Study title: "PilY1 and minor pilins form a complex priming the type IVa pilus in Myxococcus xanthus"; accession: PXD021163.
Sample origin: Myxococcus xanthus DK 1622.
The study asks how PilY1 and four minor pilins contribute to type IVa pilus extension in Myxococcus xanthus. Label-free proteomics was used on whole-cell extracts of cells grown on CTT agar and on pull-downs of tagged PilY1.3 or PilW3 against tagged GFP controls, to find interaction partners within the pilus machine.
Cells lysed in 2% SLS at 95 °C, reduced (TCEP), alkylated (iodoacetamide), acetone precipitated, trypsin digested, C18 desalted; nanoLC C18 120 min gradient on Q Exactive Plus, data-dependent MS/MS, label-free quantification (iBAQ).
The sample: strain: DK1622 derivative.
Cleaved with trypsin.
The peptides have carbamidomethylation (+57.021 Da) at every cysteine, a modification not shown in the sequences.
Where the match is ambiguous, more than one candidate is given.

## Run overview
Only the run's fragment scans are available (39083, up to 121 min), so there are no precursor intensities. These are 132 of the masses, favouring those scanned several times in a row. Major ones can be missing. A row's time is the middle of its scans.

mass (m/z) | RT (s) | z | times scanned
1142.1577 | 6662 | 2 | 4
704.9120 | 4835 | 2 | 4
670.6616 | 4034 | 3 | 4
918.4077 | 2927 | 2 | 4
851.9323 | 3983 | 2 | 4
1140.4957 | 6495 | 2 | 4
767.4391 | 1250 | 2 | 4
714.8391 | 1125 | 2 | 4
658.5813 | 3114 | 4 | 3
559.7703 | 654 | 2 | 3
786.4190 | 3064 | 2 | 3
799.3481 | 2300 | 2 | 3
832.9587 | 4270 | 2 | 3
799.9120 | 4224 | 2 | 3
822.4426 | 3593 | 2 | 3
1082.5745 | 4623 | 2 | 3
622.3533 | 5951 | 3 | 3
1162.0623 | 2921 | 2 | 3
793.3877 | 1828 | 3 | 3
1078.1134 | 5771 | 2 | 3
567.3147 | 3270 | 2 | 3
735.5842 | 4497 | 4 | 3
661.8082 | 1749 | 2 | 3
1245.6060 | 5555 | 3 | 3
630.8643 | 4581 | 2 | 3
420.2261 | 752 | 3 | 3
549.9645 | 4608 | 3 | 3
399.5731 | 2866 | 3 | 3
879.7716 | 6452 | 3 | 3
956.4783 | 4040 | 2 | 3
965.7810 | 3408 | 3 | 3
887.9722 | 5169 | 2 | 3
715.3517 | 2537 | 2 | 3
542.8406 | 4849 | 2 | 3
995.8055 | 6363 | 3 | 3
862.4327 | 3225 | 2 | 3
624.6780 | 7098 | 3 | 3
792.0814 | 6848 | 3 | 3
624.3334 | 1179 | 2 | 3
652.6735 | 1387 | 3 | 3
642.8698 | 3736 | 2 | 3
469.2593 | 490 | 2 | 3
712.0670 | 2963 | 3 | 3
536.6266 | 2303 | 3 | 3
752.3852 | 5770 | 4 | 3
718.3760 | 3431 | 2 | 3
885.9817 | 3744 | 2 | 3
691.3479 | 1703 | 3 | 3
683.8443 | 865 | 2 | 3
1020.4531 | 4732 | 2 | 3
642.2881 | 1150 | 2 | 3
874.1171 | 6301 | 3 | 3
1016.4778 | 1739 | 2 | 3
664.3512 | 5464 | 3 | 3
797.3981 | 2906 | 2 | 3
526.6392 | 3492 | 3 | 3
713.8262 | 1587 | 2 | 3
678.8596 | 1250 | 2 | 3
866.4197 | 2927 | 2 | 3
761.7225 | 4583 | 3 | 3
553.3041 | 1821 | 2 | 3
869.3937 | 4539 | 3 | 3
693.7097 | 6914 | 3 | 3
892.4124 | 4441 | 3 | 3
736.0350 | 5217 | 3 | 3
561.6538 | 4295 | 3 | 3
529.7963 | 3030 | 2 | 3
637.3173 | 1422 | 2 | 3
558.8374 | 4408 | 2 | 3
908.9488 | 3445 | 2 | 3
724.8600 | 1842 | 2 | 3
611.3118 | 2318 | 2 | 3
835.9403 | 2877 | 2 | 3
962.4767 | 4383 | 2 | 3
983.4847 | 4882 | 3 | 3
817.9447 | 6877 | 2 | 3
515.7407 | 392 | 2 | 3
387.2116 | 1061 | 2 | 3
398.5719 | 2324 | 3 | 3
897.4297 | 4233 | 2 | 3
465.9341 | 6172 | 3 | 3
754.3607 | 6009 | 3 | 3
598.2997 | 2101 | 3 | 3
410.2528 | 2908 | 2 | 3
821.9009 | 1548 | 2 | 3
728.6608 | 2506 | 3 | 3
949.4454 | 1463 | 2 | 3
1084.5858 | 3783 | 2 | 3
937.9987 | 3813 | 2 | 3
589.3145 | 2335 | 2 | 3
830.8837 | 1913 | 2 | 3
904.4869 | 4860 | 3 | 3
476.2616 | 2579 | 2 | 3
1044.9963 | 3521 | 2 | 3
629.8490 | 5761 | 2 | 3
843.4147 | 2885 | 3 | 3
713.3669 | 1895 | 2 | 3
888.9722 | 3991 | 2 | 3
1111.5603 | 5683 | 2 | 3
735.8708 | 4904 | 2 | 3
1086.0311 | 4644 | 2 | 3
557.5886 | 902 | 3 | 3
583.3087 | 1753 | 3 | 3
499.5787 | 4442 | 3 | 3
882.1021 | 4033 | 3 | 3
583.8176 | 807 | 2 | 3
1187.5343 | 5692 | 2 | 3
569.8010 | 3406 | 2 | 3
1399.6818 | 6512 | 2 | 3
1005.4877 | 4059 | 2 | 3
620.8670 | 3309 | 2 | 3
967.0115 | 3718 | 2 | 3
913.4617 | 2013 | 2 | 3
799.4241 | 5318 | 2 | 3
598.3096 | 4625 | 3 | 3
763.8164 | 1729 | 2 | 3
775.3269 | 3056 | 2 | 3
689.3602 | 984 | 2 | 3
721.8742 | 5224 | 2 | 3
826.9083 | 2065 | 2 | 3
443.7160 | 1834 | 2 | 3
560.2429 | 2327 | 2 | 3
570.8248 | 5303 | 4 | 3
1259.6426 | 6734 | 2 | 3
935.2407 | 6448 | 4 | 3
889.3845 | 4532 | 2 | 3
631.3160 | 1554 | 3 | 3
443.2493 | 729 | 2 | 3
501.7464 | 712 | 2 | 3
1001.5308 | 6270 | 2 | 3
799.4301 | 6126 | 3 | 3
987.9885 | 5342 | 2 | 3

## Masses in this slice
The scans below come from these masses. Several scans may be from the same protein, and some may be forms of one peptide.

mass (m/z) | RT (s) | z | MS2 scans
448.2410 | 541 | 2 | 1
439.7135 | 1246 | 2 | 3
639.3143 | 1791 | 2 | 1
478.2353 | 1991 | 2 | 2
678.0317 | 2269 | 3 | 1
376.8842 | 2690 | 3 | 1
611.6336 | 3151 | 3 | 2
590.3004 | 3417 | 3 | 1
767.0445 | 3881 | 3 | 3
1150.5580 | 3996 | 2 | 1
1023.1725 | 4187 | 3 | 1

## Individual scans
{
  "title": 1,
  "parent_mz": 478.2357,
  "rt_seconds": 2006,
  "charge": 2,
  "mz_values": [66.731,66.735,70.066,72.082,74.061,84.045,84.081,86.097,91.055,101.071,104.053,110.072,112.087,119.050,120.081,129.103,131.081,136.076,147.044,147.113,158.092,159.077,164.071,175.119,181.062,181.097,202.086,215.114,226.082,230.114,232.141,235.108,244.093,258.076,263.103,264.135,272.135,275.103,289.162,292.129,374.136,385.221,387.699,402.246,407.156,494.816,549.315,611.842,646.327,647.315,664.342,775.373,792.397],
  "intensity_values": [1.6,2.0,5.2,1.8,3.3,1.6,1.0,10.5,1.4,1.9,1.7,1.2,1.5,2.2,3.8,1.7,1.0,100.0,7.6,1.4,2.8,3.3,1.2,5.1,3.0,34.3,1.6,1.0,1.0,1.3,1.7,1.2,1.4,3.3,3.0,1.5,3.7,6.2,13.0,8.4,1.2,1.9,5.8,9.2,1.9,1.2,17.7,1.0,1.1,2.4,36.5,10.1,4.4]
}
Annotated peaks:
175.119	y1
232.141	y2
289.162	y3
402.246	y4
549.315	y5
664.342	y6
792.397	y7
292.129	b2
407.156	b3
158.092	y1-NH3
215.114	y2-NH3
272.135	y3-NH3
385.221	y4-NH3
647.315	y6-NH3
775.373	y7-NH3
275.103	b2-NH3
264.135	a2
235.108	internal-N(+0.98)F-CO
244.093	internal-QN(+0.98)
263.103	internal-N(+0.98)F
84.045	imm(Q-NH3)
86.097	imm(L/I)
101.071	imm(Q)
112.087	imm(R-NH3)
120.081	imm(F)
136.076	imm(Y)
Best match: YQN(+0.98)FIGGR (confidence 0.99)

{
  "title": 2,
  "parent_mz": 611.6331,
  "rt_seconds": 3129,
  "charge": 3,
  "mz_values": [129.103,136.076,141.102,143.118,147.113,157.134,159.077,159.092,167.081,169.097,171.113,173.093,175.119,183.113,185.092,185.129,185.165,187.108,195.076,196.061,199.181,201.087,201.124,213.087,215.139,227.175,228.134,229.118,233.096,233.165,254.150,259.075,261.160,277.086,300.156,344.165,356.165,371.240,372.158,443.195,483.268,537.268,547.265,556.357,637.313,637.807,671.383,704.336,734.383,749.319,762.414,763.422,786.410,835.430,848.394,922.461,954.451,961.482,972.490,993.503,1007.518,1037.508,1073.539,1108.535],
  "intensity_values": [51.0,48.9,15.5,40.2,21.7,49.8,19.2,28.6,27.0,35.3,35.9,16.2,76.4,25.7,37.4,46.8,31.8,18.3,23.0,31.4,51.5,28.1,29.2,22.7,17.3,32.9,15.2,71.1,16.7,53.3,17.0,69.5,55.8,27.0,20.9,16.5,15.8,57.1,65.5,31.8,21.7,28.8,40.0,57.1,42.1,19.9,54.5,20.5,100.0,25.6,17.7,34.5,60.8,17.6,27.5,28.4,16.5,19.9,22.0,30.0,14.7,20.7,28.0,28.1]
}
Annotated peaks:
175.119	y1
371.240	y3
556.357	y5
671.383	y6
786.410	y7
972.490	y8
1073.539	y9
537.268	y9^2
637.313	y11^2
277.086	b2
213.087	b2-CH4SO
259.075	b2-H2O
372.158	b3-H2O
443.195	b4-H2O
300.156	internal-VAE
159.092	imm(W)
Best match: EM(+15.99)LAVAETWDN(+0.98)GKPVR (confidence 0.99)

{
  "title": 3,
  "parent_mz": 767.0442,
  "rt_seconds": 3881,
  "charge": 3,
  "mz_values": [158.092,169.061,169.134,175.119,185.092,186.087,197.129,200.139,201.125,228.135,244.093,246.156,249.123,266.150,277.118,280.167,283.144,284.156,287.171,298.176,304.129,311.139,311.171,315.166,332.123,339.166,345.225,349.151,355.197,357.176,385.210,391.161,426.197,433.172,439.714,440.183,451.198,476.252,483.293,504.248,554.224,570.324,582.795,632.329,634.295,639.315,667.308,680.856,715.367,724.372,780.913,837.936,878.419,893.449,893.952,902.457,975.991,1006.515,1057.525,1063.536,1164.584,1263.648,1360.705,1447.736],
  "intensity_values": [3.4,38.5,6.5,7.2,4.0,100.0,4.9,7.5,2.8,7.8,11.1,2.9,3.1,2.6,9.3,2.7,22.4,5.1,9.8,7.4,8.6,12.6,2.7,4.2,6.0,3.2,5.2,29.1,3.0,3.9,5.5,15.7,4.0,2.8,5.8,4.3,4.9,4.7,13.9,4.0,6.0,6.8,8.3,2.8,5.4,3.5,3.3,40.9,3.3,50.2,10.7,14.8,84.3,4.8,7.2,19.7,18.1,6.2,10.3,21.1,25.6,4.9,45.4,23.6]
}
Annotated peaks:
175.119	y1
246.156	y2
345.225	y3
634.295	y5
878.419	y7
439.714	y7^2
1006.515	y8
1063.536	y9
1164.584	y10
582.795	y10^2
1263.648	y11
632.329	y11^2
1360.705	y12
680.856	y12^2
1447.736	y13
724.372	y13^2
780.913	y14^2
837.936	y15^2
902.457	y16^2
975.991	y17^2
1057.525	y18^2
186.087	b2
349.151	b3
715.367	y13-H2O^2
893.449	y16-H2O^2
893.952	y16-NH3^2
169.061	b2-NH3
332.123	b3-NH3
158.092	a2
169.134	internal-PV-CO
185.092	internal-SP
197.129	internal-PV
200.139	internal-NI-CO
201.125	internal-IS
228.135	internal-NI
244.093	internal-EN
249.123	internal-FE-CO
277.118	internal-FE
280.167	internal-ISP-H2O
283.144	internal-YF-CO
287.171	internal-TGK
298.176	internal-ISP
311.139	internal-YF
315.166	internal-NIS
339.166	internal-ENI-H2O
355.197	internal-PVTG
357.176	internal-ENI
385.210	internal-SPVT
391.161	internal-FEN
440.183	internal-YFE
483.293	internal-PVTGK
504.248	internal-FENI
554.224	internal-YFEN
Best match: GQYFENISPVTGKPFCEVAR (confidence 0.99)

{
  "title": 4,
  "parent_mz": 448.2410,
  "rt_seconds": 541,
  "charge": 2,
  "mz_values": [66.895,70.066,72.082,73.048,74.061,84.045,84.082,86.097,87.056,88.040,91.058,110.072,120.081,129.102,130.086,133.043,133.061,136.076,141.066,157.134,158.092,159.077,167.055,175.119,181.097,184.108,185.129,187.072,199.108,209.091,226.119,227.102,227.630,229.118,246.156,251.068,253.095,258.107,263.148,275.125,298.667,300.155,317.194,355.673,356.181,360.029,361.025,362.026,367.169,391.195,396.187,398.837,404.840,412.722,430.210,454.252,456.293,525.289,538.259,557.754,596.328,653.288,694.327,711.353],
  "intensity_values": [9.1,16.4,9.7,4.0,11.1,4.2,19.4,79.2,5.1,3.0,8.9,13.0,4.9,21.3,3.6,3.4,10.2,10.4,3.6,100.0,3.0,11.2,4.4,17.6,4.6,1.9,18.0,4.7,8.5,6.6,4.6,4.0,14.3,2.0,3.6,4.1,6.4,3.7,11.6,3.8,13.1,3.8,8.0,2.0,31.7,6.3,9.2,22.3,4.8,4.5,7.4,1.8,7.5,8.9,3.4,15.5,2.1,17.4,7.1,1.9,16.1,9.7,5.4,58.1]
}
Annotated peaks:
175.119	y1
246.156	y2
317.194	y3
454.252	y4
227.630	y4^2
525.289	y5
263.148	y5^2
596.328	y6
298.667	y6^2
711.353	y7
356.181	y7^2
412.722	y8^2
185.129	b2
300.155	b3
158.092	y1-NH3
694.327	y7-NH3
157.134	a2
159.077	internal-DA-CO
187.072	internal-DA
229.118	internal-LD
258.107	internal-DAA
86.097	imm(L/I)
88.040	imm(D)
110.072	imm(H)
Best match: ALDAAHAAR (confidence 0.99)

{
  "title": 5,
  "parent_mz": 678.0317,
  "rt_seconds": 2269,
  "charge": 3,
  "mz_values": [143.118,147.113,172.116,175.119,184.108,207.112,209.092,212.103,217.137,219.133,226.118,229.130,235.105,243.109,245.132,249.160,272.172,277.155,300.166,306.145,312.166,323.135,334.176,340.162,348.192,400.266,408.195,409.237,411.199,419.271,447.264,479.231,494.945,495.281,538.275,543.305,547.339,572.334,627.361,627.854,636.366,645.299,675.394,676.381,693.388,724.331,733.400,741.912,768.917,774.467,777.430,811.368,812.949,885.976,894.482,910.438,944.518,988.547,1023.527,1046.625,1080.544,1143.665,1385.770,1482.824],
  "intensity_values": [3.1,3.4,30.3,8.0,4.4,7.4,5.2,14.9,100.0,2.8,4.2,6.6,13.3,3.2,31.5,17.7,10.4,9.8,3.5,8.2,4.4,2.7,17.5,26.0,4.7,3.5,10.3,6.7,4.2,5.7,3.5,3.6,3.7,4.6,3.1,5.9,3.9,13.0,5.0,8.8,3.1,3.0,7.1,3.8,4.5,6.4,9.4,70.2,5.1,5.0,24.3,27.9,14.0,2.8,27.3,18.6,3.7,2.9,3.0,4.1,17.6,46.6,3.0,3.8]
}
Annotated peaks:
175.119	y1
272.172	y2
400.266	y3
547.339	y4
675.394	y5
774.467	y6
1046.625	y9
1143.665	y10
572.334	y10^2
636.366	y11^2
1385.770	y12
693.388	y12^2
1482.824	y13
741.912	y13^2
777.430	y14^2
812.949	y15^2
894.482	y16^2
245.132	b2
408.195	b3
479.231	b4
627.361	y11-H2O^2
627.854	y11-NH3^2
733.400	y13-NH3^2
768.917	y14-NH3^2
885.976	y16-NH3^2
217.137	a2
184.108	internal-PN-CO
212.103	internal-PN
226.118	internal-QP
243.109	internal-NQ
249.160	internal-IY-CO
277.155	internal-IY
306.145	internal-YAA
340.162	internal-PNQ
348.192	internal-IYA
411.199	internal-APNQ
Best match: MIYAAPNQPGSKVQFKPR (confidence 0.99)

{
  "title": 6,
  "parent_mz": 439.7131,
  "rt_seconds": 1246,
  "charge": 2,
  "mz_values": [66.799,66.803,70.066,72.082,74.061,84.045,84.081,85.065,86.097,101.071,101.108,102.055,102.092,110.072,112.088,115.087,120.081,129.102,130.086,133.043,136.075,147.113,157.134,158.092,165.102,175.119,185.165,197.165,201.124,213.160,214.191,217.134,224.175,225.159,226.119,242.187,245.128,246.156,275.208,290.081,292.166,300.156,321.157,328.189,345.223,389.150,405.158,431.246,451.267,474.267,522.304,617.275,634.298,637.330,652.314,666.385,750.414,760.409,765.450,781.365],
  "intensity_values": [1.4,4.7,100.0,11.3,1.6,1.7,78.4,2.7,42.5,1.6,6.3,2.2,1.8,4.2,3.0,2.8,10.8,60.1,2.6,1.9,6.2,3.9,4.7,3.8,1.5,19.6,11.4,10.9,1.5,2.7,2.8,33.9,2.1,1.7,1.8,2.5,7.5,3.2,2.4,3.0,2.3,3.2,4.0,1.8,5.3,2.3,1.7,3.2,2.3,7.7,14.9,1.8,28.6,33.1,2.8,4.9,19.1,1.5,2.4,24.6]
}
Relative to scan 3, the neutral mass is about 1420.70 Da lighter. Shared peaks include scan 3's y1, y2, y3 and y5.
Annotated peaks:
175.119	y1
246.156	y2
345.223	y3
474.267	y4
634.298	y5
781.365	y6
245.128	b2
405.158	b3
158.092	y1-NH3
617.275	y5-NH3
217.134	a2
290.081	internal-CE
300.156	internal-EVA
389.150	internal-CEV
70.066	imm(P)
72.082	imm(V)
84.045	imm(E-H2O)
102.055	imm(E)
112.088	imm(R-NH3)
120.081	imm(F)
133.043	imm(C(cam))
Best match: PFCEVAR (confidence 0.99)

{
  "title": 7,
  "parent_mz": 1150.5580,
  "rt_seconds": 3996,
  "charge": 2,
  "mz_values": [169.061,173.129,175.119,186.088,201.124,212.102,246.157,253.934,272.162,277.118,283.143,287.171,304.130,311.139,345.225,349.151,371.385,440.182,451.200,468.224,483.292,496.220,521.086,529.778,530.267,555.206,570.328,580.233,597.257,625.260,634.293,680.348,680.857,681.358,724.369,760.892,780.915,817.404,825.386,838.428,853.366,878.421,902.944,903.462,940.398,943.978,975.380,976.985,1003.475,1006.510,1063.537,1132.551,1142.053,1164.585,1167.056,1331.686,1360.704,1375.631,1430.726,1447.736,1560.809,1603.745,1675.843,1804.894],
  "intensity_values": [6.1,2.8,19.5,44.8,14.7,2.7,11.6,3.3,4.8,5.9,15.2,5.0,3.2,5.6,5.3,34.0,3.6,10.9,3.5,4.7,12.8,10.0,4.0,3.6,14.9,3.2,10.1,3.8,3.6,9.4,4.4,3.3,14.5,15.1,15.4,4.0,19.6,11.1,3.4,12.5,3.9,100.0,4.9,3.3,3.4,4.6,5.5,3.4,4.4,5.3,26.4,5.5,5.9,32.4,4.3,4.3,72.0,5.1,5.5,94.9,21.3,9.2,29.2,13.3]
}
Against scan 3, the neutral mass is about 0.99 Da heavier. Shared peaks include scan 3's y8, y9, y10, y12, y12^2, y13, y13^2 and y14^2. Moved by the same mass, divided by the ion's charge: scan 3's y15^2 to 838.428, y16^2 to 902.944.
Annotated peaks:
175.119	y1
246.157	y2
345.225	y3
634.293	y5
878.421	y7
1006.510	y8
1063.537	y9
1164.585	y10
1360.704	y12
680.857	y12^2
1447.736	y13
724.369	y13^2
1560.809	y14
780.915	y14^2
1675.843	y15
838.428	y15^2
1804.894	y16
902.944	y16^2
186.088	b2
349.151	b3
496.220	b4
625.260	b5
853.366	b7
940.398	b8
169.061	b2-NH3
468.224	a4
1142.053	p-NH3^2
173.129	internal-IS-CO
201.124	internal-IS
277.118	internal-FE
283.143	internal-YF-CO
287.171	internal-TGK
311.139	internal-YF
440.182	internal-YFE
483.292	internal-PVTGK
555.206	internal-YFEN(+0.98)
681.358	y12^2 M+1
Best match: GQYFEN(+0.98)ISPVTGKPFCEVAR (confidence 0.99)

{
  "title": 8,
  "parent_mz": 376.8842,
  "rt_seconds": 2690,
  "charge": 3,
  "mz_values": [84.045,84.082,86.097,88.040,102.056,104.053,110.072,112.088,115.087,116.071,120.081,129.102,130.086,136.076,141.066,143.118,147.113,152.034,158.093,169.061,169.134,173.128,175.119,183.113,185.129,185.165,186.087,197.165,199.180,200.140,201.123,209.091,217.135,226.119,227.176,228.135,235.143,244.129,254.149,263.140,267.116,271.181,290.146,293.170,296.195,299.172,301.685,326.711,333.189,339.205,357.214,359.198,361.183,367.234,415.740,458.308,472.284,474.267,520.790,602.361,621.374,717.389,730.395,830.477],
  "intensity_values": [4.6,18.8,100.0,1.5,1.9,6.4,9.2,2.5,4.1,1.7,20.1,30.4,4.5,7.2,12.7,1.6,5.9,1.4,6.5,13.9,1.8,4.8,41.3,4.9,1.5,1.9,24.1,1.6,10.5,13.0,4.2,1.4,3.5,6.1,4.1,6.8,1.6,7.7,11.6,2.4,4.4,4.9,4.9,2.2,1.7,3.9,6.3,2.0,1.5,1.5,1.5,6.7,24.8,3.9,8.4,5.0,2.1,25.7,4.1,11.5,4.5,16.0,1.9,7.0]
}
Annotated peaks:
175.119	y1
290.146	y2
361.183	y3
474.267	y4
602.361	y5
301.685	y5^2
717.389	y6
359.198	y6^2
830.477	y7
415.740	y7^2
472.284	y8^2
186.087	b2
299.172	b3
293.170	y5-NH3^2
520.790	y9-NH3^2
169.061	b2-NH3
158.093	a2
185.129	internal-IA
199.180	internal-IL-CO
200.140	internal-NI-CO
227.176	internal-IL
228.135	internal-NI
244.129	internal-N(+0.98)K
357.214	internal-LN(+0.98)K
84.082	imm(K-NH3)
86.097	imm(L/I)
88.040	imm(D)
112.088	imm(R-NH3)
Best match: ANILN(+0.98)KIADR (confidence 0.99)

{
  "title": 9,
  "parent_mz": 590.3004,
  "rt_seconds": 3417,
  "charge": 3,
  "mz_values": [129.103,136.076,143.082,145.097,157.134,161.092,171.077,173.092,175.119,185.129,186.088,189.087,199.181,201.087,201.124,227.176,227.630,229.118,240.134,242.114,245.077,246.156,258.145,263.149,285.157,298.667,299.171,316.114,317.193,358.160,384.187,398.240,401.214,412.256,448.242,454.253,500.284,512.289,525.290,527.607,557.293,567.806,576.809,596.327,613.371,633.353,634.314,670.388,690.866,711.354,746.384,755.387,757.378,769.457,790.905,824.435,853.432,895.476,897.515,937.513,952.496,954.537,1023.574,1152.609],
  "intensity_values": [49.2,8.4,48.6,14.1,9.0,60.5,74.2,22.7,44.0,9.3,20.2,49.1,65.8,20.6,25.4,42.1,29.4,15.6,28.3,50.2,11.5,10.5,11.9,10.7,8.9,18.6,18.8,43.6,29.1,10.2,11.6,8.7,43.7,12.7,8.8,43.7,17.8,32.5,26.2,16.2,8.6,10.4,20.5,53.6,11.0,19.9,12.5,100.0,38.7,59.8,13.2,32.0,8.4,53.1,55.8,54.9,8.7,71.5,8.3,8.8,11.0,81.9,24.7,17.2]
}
Compared with scan 4, the neutral mass is about 873.41 Da heavier. The peaks in common include that scan's y3, y4, y4^2, y5, y5^2, y6, y6^2 and y7.
Annotated peaks:
175.119	y1
246.156	y2
317.193	y3
454.253	y4
227.630	y4^2
525.290	y5
263.149	y5^2
596.327	y6
298.667	y6^2
711.354	y7
824.435	y8
895.476	y9
448.242	y9^2
1023.574	y10
512.289	y10^2
1152.609	y11
576.809	y11^2
633.353	y12^2
690.866	y13^2
755.387	y14^2
790.905	y15^2
527.607	y15^3
189.087	b2
567.806	y11-H2O^2
746.384	y14-H2O^2
171.077	b2-H2O
242.114	b3-H2O
161.092	a2
143.082	internal-AA
145.097	internal-TA-CO
157.134	internal-AL-CO
173.092	internal-TA
185.129	internal-AL
201.087	internal-AE
201.124	internal-DI-CO
229.118	internal-DI
240.134	internal-EK-H2O
245.077	internal-ED
258.145	internal-EK
316.114	internal-AED
358.160	internal-EDI
Best match: STAEDIEKALDAAHAAR (confidence 0.99)
Probable second peptide in the scan: LLGQVGLVPER/2 at m/z 590.86, with b2 227.176, y3 401.214, b4 412.256, y4 500.284, y5 613.371, y6 670.388, y7 769.457, y8 897.515, y9 954.537

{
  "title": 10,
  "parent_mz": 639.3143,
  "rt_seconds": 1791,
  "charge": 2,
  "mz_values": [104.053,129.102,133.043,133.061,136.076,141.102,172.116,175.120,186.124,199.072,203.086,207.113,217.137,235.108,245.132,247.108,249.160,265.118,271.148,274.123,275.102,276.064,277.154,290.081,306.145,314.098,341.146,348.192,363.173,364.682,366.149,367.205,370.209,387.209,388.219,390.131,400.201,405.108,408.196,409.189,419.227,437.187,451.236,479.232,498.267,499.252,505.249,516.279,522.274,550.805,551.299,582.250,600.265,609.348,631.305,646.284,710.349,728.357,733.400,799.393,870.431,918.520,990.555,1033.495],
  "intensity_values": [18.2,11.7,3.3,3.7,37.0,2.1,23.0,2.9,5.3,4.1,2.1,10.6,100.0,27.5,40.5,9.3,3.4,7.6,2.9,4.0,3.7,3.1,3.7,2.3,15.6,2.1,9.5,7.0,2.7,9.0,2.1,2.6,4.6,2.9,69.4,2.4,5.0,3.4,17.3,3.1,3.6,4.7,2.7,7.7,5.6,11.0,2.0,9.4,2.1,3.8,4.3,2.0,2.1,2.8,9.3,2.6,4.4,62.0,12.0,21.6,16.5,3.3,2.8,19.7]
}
Relative to scan 5, the neutral mass is about 754.46 Da lighter. The peaks in common include scan 5's b2, b3 and b4. Moved by the same mass, divided by the ion's charge: that scan's y12 to 631.305 (y6 here), y13 to 728.357 (y7 here), y13^2 to 364.682 (y7^2 here), y14^2 to 400.201 (y8^2 here).
Annotated peaks:
388.219	y4
516.279	y5
631.305	y6
728.357	y7
364.682	y7^2
799.393	y8
400.201	y8^2
870.431	y9
1033.495	y10
245.132	b2
408.196	b3
479.232	b4
129.102	y1-H2O
370.209	y4-H2O
498.267	y5-H2O
499.252	y5-NH3
710.349	y7-H2O
217.137	a2
451.236	a4
207.113	internal-YA-CO
235.108	internal-YA
249.160	internal-IY-CO
277.154	internal-IY
306.145	internal-YAA
341.146	internal-PN(+0.98)Q
348.192	internal-IYA
419.227	internal-IYAA
582.250	internal-PN(+0.98)QPGS
104.053	imm(M)
136.076	imm(Y)
Best match: MIYAAPN(+0.98)QPGSK (confidence 0.99)

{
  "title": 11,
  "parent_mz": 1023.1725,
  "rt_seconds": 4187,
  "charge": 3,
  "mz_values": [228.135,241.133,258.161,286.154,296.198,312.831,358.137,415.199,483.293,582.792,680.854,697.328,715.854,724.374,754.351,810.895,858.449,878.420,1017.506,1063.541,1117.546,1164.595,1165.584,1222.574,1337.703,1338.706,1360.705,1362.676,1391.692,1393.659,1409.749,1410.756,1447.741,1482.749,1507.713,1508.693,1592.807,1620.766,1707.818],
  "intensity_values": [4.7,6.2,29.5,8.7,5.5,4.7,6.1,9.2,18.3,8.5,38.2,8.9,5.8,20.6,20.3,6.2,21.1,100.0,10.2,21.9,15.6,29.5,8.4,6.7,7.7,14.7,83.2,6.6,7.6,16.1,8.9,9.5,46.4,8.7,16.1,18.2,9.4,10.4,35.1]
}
Against scan 3, this peptide measures about 768.38 Da heavier. The peaks in common include that scan's y7, y9, y10, y10^2, y12, y12^2, y13 and y13^2. Shifted by that mass: scan 3's b3 to 1117.546 (b9 here).
Annotated peaks:
878.420	y7
1063.541	y9
1164.595	y10
582.792	y10^2
1360.705	y12
680.854	y12^2
1447.741	y13
724.374	y13^2
1391.692	y24^2
286.154	b2
415.199	b3
1117.546	b9
1393.659	b11
697.328	b11^2
1507.713	b12
754.351	b12^2
1620.766	b13
810.895	b13^2
1707.818	b14
715.854	y13-NH3^2
258.161	a2
1017.506	p-NH3^3
228.135	internal-NI
483.293	internal-PVTGK
Best match: WVEPTRGQYFENISPVTGKPFCEVAR (confidence 0.90)

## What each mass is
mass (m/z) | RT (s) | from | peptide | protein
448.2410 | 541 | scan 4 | ALDAAHAAR | Aldehyde dehydrogenase family protein (Q1D2C8)
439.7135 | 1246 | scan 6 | PFCEVAR | Aldehyde dehydrogenase family protein (Q1D2C8)
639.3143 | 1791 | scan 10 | MIYAAPN(+0.98)QPGSK | Aldehyde dehydrogenase family protein (Q1D2C8)
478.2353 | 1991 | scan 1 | YQN(+0.98)FIGGR | Aldehyde dehydrogenase family protein (Q1D2C8)
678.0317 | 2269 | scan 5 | MIYAAPNQPGSKVQFKPR | Aldehyde dehydrogenase family protein (Q1D2C8)
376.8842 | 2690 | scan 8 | ANILN(+0.98)KIADR | Aldehyde dehydrogenase family protein (Q1D2C8)
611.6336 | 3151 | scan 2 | EM(+15.99)LAVAETWDN(+0.98)GKPVR | Aldehyde dehydrogenase family protein (Q1D2C8)
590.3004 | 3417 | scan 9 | STAEDIEKALDAAHAAR | Aldehyde dehydrogenase family protein (Q1D2C8)
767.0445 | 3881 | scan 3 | GQYFENISPVTGKPFCEVAR | Aldehyde dehydrogenase family protein (Q1D2C8)
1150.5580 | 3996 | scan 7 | GQYFEN(+0.98)ISPVTGKPFCEVAR | Aldehyde dehydrogenase family protein (Q1D2C8)
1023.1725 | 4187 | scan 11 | WVEPTRGQYFENISPVTGKPFCEVAR | Aldehyde dehydrogenase family protein (Q1D2C8)

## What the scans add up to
- Scans 1, 2, 3, 4, 5, 6, 7, 8, 9, 10 and 11: 10 peptides of Aldehyde dehydrogenase family protein (MXAN_5040, Q1D2C8). These scans cover residues 1-69, 81-90 and 96-111 of its 506 residues.